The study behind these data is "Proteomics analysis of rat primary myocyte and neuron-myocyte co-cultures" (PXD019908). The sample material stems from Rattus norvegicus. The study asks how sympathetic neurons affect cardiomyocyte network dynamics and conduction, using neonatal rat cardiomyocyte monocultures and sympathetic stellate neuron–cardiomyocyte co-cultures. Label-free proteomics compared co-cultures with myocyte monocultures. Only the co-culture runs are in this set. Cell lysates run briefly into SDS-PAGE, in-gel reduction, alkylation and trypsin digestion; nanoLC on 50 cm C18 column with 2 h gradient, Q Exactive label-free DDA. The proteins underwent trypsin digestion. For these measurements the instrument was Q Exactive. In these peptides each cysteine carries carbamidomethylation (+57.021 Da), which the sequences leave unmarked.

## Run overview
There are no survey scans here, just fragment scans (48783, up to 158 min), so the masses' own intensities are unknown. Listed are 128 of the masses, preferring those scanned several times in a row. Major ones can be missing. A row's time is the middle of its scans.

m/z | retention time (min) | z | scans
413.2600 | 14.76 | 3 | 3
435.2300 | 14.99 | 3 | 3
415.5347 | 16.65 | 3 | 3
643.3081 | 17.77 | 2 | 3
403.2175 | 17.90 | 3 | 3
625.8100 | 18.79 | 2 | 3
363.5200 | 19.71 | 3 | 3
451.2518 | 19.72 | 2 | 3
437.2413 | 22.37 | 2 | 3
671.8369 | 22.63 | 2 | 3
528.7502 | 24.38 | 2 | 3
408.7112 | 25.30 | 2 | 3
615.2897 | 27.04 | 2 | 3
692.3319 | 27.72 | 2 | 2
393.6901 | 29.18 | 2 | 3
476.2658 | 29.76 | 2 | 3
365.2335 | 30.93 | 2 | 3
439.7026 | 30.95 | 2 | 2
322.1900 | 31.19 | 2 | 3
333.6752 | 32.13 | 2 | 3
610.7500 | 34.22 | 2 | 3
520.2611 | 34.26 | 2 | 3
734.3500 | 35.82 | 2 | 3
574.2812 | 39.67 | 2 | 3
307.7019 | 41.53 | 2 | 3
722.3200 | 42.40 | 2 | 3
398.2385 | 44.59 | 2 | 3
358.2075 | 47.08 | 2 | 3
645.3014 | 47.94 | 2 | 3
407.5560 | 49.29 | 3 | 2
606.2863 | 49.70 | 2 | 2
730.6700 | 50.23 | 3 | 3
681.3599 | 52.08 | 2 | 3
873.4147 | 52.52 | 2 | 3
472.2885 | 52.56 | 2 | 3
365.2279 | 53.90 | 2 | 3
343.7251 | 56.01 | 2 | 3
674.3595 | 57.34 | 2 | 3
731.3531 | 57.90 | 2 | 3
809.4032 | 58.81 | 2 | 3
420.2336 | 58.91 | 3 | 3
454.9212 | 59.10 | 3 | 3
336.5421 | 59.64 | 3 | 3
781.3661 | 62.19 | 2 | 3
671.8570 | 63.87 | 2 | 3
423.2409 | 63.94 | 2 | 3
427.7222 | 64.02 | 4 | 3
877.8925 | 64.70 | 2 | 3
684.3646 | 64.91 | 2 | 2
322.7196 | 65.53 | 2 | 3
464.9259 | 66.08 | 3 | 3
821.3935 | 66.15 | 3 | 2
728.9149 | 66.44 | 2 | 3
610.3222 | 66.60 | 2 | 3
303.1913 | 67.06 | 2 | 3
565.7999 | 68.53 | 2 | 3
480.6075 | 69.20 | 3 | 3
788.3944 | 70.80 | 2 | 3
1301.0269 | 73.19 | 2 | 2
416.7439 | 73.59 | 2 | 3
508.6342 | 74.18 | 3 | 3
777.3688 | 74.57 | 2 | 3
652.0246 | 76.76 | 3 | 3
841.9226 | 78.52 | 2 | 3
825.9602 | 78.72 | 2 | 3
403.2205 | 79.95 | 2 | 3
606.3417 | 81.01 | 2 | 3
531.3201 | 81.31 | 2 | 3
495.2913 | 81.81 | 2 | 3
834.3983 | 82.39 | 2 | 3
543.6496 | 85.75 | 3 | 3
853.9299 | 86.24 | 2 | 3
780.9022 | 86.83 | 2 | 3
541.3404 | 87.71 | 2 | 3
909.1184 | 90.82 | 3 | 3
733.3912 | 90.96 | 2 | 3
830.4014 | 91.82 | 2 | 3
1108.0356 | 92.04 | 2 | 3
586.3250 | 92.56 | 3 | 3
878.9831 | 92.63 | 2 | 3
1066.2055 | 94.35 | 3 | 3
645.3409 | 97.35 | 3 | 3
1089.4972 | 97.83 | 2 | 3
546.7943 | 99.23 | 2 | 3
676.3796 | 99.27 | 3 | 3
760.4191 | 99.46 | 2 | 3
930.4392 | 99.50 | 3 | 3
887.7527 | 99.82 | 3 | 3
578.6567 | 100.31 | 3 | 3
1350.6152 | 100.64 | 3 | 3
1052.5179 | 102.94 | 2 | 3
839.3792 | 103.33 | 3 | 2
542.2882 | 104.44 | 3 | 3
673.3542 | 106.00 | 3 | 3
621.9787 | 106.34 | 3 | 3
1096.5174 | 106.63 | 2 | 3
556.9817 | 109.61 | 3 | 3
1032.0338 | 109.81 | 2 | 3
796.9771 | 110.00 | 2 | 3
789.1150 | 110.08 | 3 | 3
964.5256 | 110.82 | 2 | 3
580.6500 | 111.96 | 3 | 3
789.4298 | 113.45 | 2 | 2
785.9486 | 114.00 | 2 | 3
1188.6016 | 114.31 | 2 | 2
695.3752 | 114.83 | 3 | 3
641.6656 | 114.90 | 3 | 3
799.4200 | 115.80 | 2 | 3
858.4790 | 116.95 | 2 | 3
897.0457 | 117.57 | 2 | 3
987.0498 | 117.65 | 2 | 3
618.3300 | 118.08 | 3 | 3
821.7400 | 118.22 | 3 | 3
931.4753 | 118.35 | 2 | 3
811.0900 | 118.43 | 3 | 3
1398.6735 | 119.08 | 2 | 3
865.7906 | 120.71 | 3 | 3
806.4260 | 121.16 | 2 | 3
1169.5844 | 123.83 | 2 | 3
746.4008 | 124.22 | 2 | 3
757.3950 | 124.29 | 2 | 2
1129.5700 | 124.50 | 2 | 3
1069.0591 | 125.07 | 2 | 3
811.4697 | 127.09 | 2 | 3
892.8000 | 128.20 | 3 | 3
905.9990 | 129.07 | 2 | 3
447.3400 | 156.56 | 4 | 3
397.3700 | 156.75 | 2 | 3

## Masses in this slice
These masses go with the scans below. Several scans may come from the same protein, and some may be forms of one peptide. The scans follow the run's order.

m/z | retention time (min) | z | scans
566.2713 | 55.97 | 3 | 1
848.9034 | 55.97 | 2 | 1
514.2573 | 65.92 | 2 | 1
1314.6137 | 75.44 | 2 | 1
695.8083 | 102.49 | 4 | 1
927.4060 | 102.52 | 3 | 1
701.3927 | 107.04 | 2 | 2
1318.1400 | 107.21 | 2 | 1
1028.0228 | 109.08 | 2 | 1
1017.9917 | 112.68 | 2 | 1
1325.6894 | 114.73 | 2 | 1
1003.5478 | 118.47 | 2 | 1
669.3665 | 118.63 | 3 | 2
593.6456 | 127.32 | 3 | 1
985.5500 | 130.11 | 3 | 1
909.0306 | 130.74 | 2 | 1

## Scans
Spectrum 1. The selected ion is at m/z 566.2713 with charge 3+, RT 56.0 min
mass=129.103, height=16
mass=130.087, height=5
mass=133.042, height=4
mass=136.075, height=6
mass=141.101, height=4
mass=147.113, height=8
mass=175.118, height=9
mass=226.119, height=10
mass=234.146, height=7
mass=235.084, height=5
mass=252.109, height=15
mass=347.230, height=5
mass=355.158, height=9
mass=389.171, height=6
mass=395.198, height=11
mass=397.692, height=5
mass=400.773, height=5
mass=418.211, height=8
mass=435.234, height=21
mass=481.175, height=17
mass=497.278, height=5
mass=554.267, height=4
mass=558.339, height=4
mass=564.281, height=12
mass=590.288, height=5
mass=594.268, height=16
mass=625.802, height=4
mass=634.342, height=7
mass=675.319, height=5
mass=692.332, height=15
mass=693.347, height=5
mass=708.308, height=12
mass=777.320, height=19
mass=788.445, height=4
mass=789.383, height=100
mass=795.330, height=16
Proposed peptide: NHNDLNSLPQEPYR (99%)
Protein: Lysosomal alpha-glucosidase (Gaa, Q6P7A9)
What each peak is: 136.075: imm. Y, 175.118: y1, 226.119: PQ internal, 235.084: b2-NH3, 252.109: b2, 355.158: PQE internal, 389.171: b7-H2O^2, 395.198: y6^2, 418.211: y3-NH3, 435.234: y3, 481.175: b4, 564.281: y4, 594.268: b5, 675.319: y5-NH3, 692.332: y5, 708.308: b6, 777.320: b7-H2O, 789.383: y6, 795.330: b7

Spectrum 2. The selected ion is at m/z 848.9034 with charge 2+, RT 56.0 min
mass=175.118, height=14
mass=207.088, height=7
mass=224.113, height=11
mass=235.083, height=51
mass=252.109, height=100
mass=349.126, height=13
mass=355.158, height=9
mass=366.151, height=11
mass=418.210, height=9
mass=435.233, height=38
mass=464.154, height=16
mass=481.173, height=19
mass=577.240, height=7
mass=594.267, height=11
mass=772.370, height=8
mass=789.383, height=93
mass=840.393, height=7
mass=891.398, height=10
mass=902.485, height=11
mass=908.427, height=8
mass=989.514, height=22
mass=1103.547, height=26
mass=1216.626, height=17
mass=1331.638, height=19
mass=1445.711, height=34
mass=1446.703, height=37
Same neutral mass as scan 1, at another charge and at about the same time. The peaks in common include that scan's b2, b4, b5, y1, y3 and y6.
Proposed peptide: NHNDLNSLPQEPYR (99%)
Protein: Lysosomal alpha-glucosidase (Gaa, Q6P7A9)
What each peak is: 175.118: y1, 224.113: a2, 235.083: b2-NH3, 252.109: b2, 349.126: b3-NH3, 355.158: PQE internal, 366.151: b3, 418.210: y3-NH3, 435.233: y3, 464.154: b4-NH3, 481.173: b4, 577.240: b5-NH3, 594.267: b5, 772.370: y6-NH3, 789.383: y6, 840.393: p-NH3^2, 891.398: b8-NH3, 902.485: y7, 908.427: b8, 989.514: y8, 1103.547: y9, 1216.626: y10, 1331.638: y11, 1445.711: y12, 1446.703: y12 isotope

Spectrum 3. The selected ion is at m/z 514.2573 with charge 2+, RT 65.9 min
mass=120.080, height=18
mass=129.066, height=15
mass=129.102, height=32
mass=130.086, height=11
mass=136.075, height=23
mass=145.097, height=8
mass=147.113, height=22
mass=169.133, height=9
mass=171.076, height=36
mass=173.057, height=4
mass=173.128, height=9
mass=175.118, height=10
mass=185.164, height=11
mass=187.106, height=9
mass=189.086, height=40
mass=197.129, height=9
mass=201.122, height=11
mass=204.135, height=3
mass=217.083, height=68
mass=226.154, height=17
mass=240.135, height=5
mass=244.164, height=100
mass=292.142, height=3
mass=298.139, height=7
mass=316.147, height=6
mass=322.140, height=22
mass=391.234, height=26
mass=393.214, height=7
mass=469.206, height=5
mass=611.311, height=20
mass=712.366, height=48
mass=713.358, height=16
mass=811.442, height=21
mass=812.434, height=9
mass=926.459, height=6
Proposed peptide: TDVTGYFPK (99%)
Protein: Lysosomal alpha-glucosidase (Gaa, Q6P7A9)
What each peak is: 120.080: imm. F, 129.102: y1-H2O, 130.086: y1-NH3, 136.075: imm. Y, 147.113: y1, 173.128: VT-CO internal, 189.086: a2, 201.122: VT internal, 217.083: b2, 226.154: y2-H2O, 244.164: y2, 298.139: b3-H2O, 316.147: b3, 322.140: TGY internal, 391.234: y3, 469.206: TGYF internal, 611.311: y5, 712.366: y6, 811.442: y7, 926.459: y8

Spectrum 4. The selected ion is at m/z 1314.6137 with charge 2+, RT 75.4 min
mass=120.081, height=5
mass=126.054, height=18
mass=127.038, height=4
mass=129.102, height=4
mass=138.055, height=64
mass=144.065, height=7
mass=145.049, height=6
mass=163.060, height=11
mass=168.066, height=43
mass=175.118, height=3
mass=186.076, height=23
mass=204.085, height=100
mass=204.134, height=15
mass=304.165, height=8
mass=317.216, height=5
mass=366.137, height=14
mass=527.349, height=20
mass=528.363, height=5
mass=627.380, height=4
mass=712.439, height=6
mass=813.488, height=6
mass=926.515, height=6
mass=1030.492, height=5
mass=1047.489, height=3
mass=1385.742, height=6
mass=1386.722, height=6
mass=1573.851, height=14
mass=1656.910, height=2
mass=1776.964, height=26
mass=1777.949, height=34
Proposed peptide: GVFITN(+1054.37)ETGQPLIGK (90%)
Protein: Lysosomal alpha-glucosidase (Gaa, Q6P7A9)
What each peak is: 120.081: imm. F, 129.102: a2, 138.055: ox HexNAc fragment, 144.065: ox HexNAc fragment, 168.066: ox HexNAc-2H2O, 186.076: ox HexNAc-H2O, 204.085: ox HexNAc, 204.134: y2, 304.165: b3, 317.216: y3, 366.137: ox HexHexNAc, 527.349: y5, 712.439: y7, 813.488: y8, 1030.492: b10-NH3, 1573.851: Y0, 1776.964: Y1

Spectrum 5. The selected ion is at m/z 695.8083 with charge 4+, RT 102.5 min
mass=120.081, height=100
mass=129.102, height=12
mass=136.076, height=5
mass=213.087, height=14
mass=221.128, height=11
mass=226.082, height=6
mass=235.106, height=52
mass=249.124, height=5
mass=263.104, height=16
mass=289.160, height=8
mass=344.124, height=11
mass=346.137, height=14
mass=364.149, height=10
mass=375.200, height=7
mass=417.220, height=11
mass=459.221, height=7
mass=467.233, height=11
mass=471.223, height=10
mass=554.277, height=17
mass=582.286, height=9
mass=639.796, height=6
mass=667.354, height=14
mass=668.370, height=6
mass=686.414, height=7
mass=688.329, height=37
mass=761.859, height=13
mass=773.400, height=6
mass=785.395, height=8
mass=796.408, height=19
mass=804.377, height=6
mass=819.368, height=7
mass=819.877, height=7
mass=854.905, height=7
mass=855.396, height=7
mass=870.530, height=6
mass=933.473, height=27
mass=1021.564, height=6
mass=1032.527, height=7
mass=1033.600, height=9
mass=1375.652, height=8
Proposed peptide: DFTFNQDGFADFPDMVHELHQGGR (99%)
Protein: Lysosomal alpha-glucosidase (Gaa, Q6P7A9)
What each peak is: 120.081: imm. F, 213.087: PD internal, 221.128: FT-CO internal, 235.106: a2, 249.124: FT internal, 263.104: b2, 289.160: y3, 344.124: PDM internal, 346.137: b3-H2O, 364.149: b3, 417.220: y4, 459.221: y12^3, 467.233: y8^2, 554.277: y5, 582.286: y10^2, 639.796: y11^2, 667.354: y6, 688.329: y12^2, 761.859: y13^2, 796.408: y7, 819.368: y14^2, 819.877: y14^2 isotope, 854.905: y15^2, 933.473: y8, 1032.527: y9, 1375.652: y12

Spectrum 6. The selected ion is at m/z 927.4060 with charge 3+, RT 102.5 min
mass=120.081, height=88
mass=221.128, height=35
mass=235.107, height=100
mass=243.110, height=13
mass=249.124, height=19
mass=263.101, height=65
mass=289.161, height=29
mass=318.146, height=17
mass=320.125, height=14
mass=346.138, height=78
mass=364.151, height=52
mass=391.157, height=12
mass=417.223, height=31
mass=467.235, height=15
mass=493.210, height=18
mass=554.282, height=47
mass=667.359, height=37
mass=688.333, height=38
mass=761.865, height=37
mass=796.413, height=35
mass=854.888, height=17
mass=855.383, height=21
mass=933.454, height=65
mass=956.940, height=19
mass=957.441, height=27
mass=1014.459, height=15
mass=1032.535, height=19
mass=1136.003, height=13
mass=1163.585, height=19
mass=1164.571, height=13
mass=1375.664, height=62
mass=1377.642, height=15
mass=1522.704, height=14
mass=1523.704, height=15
The same neutral mass as scan 5, at another charge and at about the same time. Recurring here: that scan's y7, y8, y8^2, y9, y12, y12^2, y13^2 and y15^2.
Proposed peptide: DFTFNQDGFADFPDMVHELHQGGR (99%)
Protein: Lysosomal alpha-glucosidase (Gaa, Q6P7A9)
What each peak is: 120.081: imm. F, 221.128: FT-CO internal, 235.107: a2, 243.110: NQ internal, 249.124: FT internal, 263.101: b2, 289.161: y3, 320.125: DGF internal, 346.138: b3-H2O, 364.151: b3, 417.223: y4, 467.235: y8^2, 493.210: b4-H2O, 554.282: y5, 667.359: y6, 688.333: y12^2, 761.865: y13^2, 796.413: y7, 854.888: y15^2, 855.383: y15^2 isotope, 933.454: y8, 956.940: y17^2, 957.441: y17^2 isotope, 1014.459: y18^2, 1032.535: y9, 1163.585: y10, 1375.664: y12, 1522.704: y13, 1523.704: y13 isotope

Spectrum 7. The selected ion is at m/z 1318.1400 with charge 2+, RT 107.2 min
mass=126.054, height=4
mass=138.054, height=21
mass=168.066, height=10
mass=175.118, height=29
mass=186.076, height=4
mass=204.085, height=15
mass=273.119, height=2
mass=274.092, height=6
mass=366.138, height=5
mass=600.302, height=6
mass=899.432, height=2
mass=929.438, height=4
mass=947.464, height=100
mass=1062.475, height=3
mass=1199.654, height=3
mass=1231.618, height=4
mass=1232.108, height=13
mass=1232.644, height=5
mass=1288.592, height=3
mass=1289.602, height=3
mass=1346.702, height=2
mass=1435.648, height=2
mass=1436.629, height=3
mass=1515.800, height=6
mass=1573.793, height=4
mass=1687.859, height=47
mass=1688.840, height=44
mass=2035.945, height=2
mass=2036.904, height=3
Proposed peptide: GDTVARPLFLEFPEDPSTWSVDR selected as M+1 (90%)
Protein: Lysosomal alpha-glucosidase (Gaa, Q6P7A9)
What each peak is: 175.118: y1, 273.119: y2-NH3, 600.302: b6, 929.438: y8-H2O, 947.464: y8, 1062.475: y9, 1199.654: b11, 1231.618: y21^2, 1288.592: y11, 1289.602: y11 isotope, 1346.702: b12, 1435.648: y12, 1687.859: b15

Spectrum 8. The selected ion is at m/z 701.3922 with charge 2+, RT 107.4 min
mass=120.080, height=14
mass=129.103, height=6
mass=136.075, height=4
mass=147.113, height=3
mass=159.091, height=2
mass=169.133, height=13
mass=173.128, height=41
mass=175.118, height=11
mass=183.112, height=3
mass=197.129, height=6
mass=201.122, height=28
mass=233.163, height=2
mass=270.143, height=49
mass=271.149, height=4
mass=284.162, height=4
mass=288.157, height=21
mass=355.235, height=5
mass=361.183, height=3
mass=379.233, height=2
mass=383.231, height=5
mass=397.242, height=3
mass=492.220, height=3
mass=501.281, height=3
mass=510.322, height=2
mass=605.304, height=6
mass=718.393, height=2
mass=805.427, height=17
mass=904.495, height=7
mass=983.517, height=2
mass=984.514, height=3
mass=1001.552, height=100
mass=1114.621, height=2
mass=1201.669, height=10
Proposed peptide: SLSIPVSLLMGER (99%)
Protein: Lysosomal alpha-glucosidase (Gaa, Q6P7A9)
What each peak is: 169.133: PV-CO internal, 173.128: a2, 175.118: y1, 183.112: b2-H2O, 197.129: PV internal, 201.122: b2, 270.143: b3-H2O, 284.162: PVS internal, 288.157: b3, 361.183: y3, 383.231: b4-H2O, 492.220: y4, 501.281: y9^2, 605.304: y5, 718.393: y6, 805.427: y7, 904.495: y8, 983.517: y9-H2O, 984.514: y9-NH3, 1001.552: y9, 1114.621: y10, 1201.669: y11

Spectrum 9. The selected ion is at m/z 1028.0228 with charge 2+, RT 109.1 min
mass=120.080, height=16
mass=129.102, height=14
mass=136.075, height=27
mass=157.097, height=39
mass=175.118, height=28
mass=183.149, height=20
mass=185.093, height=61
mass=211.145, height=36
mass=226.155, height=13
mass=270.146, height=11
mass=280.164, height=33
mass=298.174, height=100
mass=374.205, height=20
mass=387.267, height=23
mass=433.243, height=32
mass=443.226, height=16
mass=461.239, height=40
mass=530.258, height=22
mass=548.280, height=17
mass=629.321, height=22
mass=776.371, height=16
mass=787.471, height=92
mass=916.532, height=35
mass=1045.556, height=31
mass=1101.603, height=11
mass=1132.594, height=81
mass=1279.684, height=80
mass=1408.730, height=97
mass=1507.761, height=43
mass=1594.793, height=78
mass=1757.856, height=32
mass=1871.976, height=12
Proposed peptide: SPLYSVEFSEEPFGVIVR (99%)
Protein: Lysosomal alpha-glucosidase (Gaa, Q6P7A9)
What each peak is: 120.080: imm. F, 136.075: imm. Y, 157.097: a2, 175.118: y1, 183.149: PL-CO internal, 185.093: b2, 211.145: PL internal, 280.164: b3-H2O, 298.174: b3, 374.205: PLY internal, 387.267: y3, 433.243: a4, 443.226: b4-H2O, 461.239: b4, 530.258: b5-H2O, 548.280: b5, 629.321: b6-H2O, 776.371: b7, 787.471: y7, 916.532: y8, 1045.556: y9, 1132.594: y10, 1279.684: y11, 1408.730: y12, 1507.761: y13, 1594.793: y14, 1757.856: y15

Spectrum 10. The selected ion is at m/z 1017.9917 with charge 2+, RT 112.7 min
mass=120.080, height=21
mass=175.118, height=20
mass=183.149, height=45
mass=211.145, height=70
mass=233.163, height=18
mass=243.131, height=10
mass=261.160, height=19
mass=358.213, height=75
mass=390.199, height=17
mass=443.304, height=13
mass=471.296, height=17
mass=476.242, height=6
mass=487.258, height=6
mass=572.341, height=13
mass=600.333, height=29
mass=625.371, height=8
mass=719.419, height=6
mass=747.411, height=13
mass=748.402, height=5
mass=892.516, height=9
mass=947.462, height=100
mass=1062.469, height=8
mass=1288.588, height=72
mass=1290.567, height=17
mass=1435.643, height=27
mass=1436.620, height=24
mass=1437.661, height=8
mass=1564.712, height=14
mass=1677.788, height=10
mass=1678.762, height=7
Proposed peptide: PLFLEFPEDPSTWSVDR (99%)
Protein: Lysosomal alpha-glucosidase (Gaa, Q6P7A9)
What each peak is: 120.080: imm. F, 175.118: y1, 183.149: a2, 211.145: b2, 233.163: LF-CO internal, 261.160: LF internal, 358.213: b3, 443.304: a4, 471.296: b4, 476.242: y4, 487.258: LEFP internal, 572.341: a5, 600.333: b5, 719.419: a6, 747.411: b6, 947.462: y8, 1062.469: y9, 1288.588: y11, 1435.643: y12, 1564.712: y13, 1677.788: y14

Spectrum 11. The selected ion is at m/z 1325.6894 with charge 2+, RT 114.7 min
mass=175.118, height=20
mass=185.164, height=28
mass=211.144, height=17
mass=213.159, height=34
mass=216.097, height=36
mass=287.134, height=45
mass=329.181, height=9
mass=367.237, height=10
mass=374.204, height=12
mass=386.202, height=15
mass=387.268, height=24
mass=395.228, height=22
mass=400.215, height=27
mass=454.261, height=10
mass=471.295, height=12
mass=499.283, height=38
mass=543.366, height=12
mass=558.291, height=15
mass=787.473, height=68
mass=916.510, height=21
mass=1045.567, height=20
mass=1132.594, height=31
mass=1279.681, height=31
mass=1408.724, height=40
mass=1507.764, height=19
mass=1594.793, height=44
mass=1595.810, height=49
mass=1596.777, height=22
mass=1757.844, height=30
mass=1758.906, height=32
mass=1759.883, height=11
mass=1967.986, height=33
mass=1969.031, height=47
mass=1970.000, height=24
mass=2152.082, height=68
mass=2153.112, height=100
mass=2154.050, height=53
Relative to scan 9, the neutral mass is about 595.33 Da heavier. Shared peaks include scan 9's y7, y9, y10, y11, y12, y13, y14 and y15.
Proposed peptide: VLSQAPSPLYSVEFSEEPFGVIVR (99%)
Protein: Lysosomal alpha-glucosidase (Gaa, Q6P7A9)
What each peak is: 175.118: y1, 185.164: a2, 211.144: PL internal, 213.159: b2, 216.097: SQ internal, 287.134: SQA internal, 329.181: LSQ internal, 374.204: PLY internal, 387.268: y3, 395.228: PSPL internal, 400.215: LSQA internal, 499.283: b5, 543.366: y5, 558.291: PSPLY internal, 787.473: y7, 916.510: y8, 1045.567: y9, 1132.594: y10, 1279.681: y11, 1408.724: y12, 1507.764: y13, 1594.793: y14, 1757.844: y15, 1967.986: y17, 2152.082: y19

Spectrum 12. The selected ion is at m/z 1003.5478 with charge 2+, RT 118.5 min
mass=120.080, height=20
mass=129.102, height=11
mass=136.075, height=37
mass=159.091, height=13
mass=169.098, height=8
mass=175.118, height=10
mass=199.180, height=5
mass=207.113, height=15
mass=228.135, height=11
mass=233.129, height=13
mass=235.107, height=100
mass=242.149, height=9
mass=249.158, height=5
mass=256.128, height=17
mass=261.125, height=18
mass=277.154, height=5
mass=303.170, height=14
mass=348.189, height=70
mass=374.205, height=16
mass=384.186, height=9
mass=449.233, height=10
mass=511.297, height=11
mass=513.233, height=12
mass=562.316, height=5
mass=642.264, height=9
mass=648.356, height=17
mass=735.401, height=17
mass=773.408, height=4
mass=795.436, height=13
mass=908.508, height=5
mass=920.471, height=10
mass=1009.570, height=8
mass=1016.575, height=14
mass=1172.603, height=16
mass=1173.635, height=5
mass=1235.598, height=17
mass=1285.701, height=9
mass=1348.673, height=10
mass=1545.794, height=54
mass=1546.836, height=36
Proposed peptide: YALLPYLYTLFHGAHVK (99%)
Protein: Lysosomal alpha-glucosidase (Gaa, Q6P7A9)
What each peak is: 120.080: imm. F, 129.102: y1-H2O, 136.075: imm. Y, 207.113: a2, 233.129: PY-CO internal, 235.107: b2, 249.158: YL-CO internal, 261.125: PY internal, 277.154: YL internal, 348.189: b3, 374.205: LPY internal, 511.297: y5, 648.356: y6, 773.408: y13^2, 795.436: y7, 908.508: y8, 1009.570: y9, 1172.603: y10, 1285.701: y11, 1545.794: y13

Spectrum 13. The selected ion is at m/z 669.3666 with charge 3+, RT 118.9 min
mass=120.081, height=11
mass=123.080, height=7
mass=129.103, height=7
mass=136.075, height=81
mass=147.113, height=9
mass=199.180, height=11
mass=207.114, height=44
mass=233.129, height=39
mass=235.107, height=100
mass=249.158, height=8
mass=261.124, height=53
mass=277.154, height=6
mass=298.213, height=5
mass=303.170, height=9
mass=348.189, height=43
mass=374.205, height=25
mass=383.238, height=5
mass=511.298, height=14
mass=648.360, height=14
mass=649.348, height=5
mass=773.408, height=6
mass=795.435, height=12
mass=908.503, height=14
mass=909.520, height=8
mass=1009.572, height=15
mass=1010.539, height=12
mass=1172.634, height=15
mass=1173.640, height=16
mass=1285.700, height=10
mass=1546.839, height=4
Same neutral mass as scan 12, at another charge and at about the same time. The peaks in common include scan 12's b3, y5, y6, y7, y8, y9, y11 and y13^2.
Proposed peptide: YALLPYLYTLFHGAHVK (99%)
Protein: Lysosomal alpha-glucosidase (Gaa, Q6P7A9)
What each peak is: 120.081: imm. F, 129.103: y1-H2O, 136.075: imm. Y, 147.113: y1, 207.114: a2, 233.129: PY-CO internal, 235.107: b2, 249.158: YL-CO internal, 261.124: PY internal, 277.154: YL internal, 298.213: ALL internal, 348.189: b3, 374.205: LPY internal, 383.238: y3, 511.298: y5, 648.360: y6, 773.408: y13^2, 795.435: y7, 908.503: y8, 1009.572: y9, 1172.634: y10, 1173.640: y10 isotope, 1285.700: y11

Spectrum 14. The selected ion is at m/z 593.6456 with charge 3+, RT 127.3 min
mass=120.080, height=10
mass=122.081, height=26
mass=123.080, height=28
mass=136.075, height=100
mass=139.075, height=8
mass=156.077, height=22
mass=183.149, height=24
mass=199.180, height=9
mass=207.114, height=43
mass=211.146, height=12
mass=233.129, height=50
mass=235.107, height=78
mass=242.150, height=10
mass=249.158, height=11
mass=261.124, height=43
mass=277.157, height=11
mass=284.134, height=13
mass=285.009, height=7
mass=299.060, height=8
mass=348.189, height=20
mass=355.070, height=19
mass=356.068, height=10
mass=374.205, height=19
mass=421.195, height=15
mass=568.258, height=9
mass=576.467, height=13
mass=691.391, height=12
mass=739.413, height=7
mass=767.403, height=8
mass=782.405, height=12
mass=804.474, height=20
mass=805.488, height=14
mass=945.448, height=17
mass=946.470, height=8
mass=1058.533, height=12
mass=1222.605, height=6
Relative to scan 13, the neutral mass is about 227.16 Da lighter. Shared peaks include that scan's b2 and b3. Shifted by that mass: that scan's y3 to 156.077 (y1 here), y5 to 284.134 (y3 here), y6 to 421.195 (y4 here), y7 to 568.258 (y5 here), y9 to 782.405 (y7 here).
Proposed peptide: YALLPYLYTLFHGAH (99%)
Protein: Lysosomal alpha-glucosidase (Gaa, Q6P7A9)
What each peak is: 120.080: imm. F, 136.075: imm. Y, 156.077: y1, 207.114: a2, 233.129: PY-CO internal, 235.107: b2, 261.124: PY internal, 284.134: y3, 348.189: b3, 374.205: LPY internal, 421.195: y4, 568.258: y5, 782.405: y7, 945.448: y8, 1058.533: y9

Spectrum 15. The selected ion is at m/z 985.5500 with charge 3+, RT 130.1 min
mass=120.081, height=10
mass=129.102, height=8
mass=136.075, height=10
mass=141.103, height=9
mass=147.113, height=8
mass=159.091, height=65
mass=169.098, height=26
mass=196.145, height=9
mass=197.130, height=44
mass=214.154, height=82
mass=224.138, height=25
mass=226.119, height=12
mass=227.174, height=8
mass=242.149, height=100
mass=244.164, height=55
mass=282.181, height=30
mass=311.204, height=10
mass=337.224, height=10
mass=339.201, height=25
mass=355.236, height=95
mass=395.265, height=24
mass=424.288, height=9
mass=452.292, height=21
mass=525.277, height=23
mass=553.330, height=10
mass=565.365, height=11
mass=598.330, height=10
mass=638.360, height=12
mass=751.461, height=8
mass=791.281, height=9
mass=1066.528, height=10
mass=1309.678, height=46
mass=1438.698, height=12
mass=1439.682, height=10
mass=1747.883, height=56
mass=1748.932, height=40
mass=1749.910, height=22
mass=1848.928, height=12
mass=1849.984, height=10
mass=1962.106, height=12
Proposed peptide: QLLWGPALLITPVLEPGKTDVTGYFPK selected as M+1 (90%)
Protein: Lysosomal alpha-glucosidase (Gaa, Q6P7A9)
What each peak is: 120.081: imm. F, 129.102: y1-H2O, 136.075: imm. Y, 141.103: PA-CO internal, 147.113: y1, 159.091: imm. W, 169.098: PA internal, 197.130: PV internal, 214.154: a2, 224.138: b2-H2O, 226.119: GPA internal, 227.174: LL internal, 242.149: b2, 244.164: y2, 282.181: PAL internal, 337.224: b3-H2O, 339.201: GPAL internal, 355.236: b3, 395.265: PALL internal, 598.330: b5, 1309.678: y12, 1438.698: y13

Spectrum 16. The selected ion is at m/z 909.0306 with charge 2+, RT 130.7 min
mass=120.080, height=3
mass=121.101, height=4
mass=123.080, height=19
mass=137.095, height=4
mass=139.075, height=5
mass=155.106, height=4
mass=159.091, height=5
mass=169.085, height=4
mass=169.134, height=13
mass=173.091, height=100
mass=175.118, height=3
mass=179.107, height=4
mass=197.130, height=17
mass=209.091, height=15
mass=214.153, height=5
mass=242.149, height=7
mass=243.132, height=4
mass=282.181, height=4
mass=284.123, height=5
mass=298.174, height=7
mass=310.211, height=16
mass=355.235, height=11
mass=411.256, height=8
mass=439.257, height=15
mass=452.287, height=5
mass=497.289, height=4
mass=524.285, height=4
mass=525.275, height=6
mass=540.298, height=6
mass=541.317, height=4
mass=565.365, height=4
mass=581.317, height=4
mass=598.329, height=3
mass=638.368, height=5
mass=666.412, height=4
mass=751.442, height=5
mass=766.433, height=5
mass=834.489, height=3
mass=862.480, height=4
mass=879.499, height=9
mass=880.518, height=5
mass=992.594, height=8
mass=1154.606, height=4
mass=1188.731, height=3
Proposed peptide: QLLWGPALLITPVLEPG (99%)
Protein: Lysosomal alpha-glucosidase (Gaa, Q6P7A9)
What each peak is: 159.091: imm. W, 169.134: PV-CO internal, 173.091: y2, 197.130: PV internal, 214.153: a2, 242.149: b2, 243.132: LE internal, 282.181: PAL internal, 284.123: y3-H2O, 298.174: TPV internal, 310.211: PVL internal, 355.235: b3, 439.257: PVLE internal, 524.285: b4-NH3, 541.317: b4, 581.317: b5-NH3, 598.329: b5, 766.433: b7, 862.480: b8-NH3, 879.499: b8, 992.594: b9, 1188.731: b11-H2O

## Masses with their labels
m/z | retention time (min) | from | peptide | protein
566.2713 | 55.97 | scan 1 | NHNDLNSLPQEPYR | Gaa
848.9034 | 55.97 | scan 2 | NHNDLNSLPQEPYR | Gaa
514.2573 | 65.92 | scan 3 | TDVTGYFPK | Gaa
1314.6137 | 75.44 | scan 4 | GVFITN(+1054.37)ETGQPLIGK | Gaa
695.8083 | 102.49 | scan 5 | DFTFNQDGFADFPDMVHELHQGGR | Gaa
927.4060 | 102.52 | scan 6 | DFTFNQDGFADFPDMVHELHQGGR | Gaa
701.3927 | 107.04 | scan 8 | SLSIPVSLLMGER | Gaa
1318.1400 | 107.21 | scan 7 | GDTVARPLFLEFPEDPSTWSVDR selected as M+1 | Gaa
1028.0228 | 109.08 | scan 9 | SPLYSVEFSEEPFGVIVR | Gaa
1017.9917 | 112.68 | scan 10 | PLFLEFPEDPSTWSVDR | Gaa
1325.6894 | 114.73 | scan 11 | VLSQAPSPLYSVEFSEEPFGVIVR | Gaa
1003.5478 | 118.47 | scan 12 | YALLPYLYTLFHGAHVK | Gaa
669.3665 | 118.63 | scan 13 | YALLPYLYTLFHGAHVK | Gaa
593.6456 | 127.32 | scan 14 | YALLPYLYTLFHGAH | Gaa
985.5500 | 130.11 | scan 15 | QLLWGPALLITPVLEPGKTDVTGYFPK selected as M+1 | Gaa
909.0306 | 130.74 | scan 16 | QLLWGPALLITPVLEPG | Gaa

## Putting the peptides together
- Scans 1, 2, 3, 4, 5, 6, 7, 8, 9, 10, 11, 12, 13, 14, 15 and 16: 13 peptides of Lysosomal alpha-glucosidase (Gaa, Q6P7A9). These scans cover residues 200-223, 413-436, 465-479, 673-686, 703-769 and 935-947 of its 953 residues.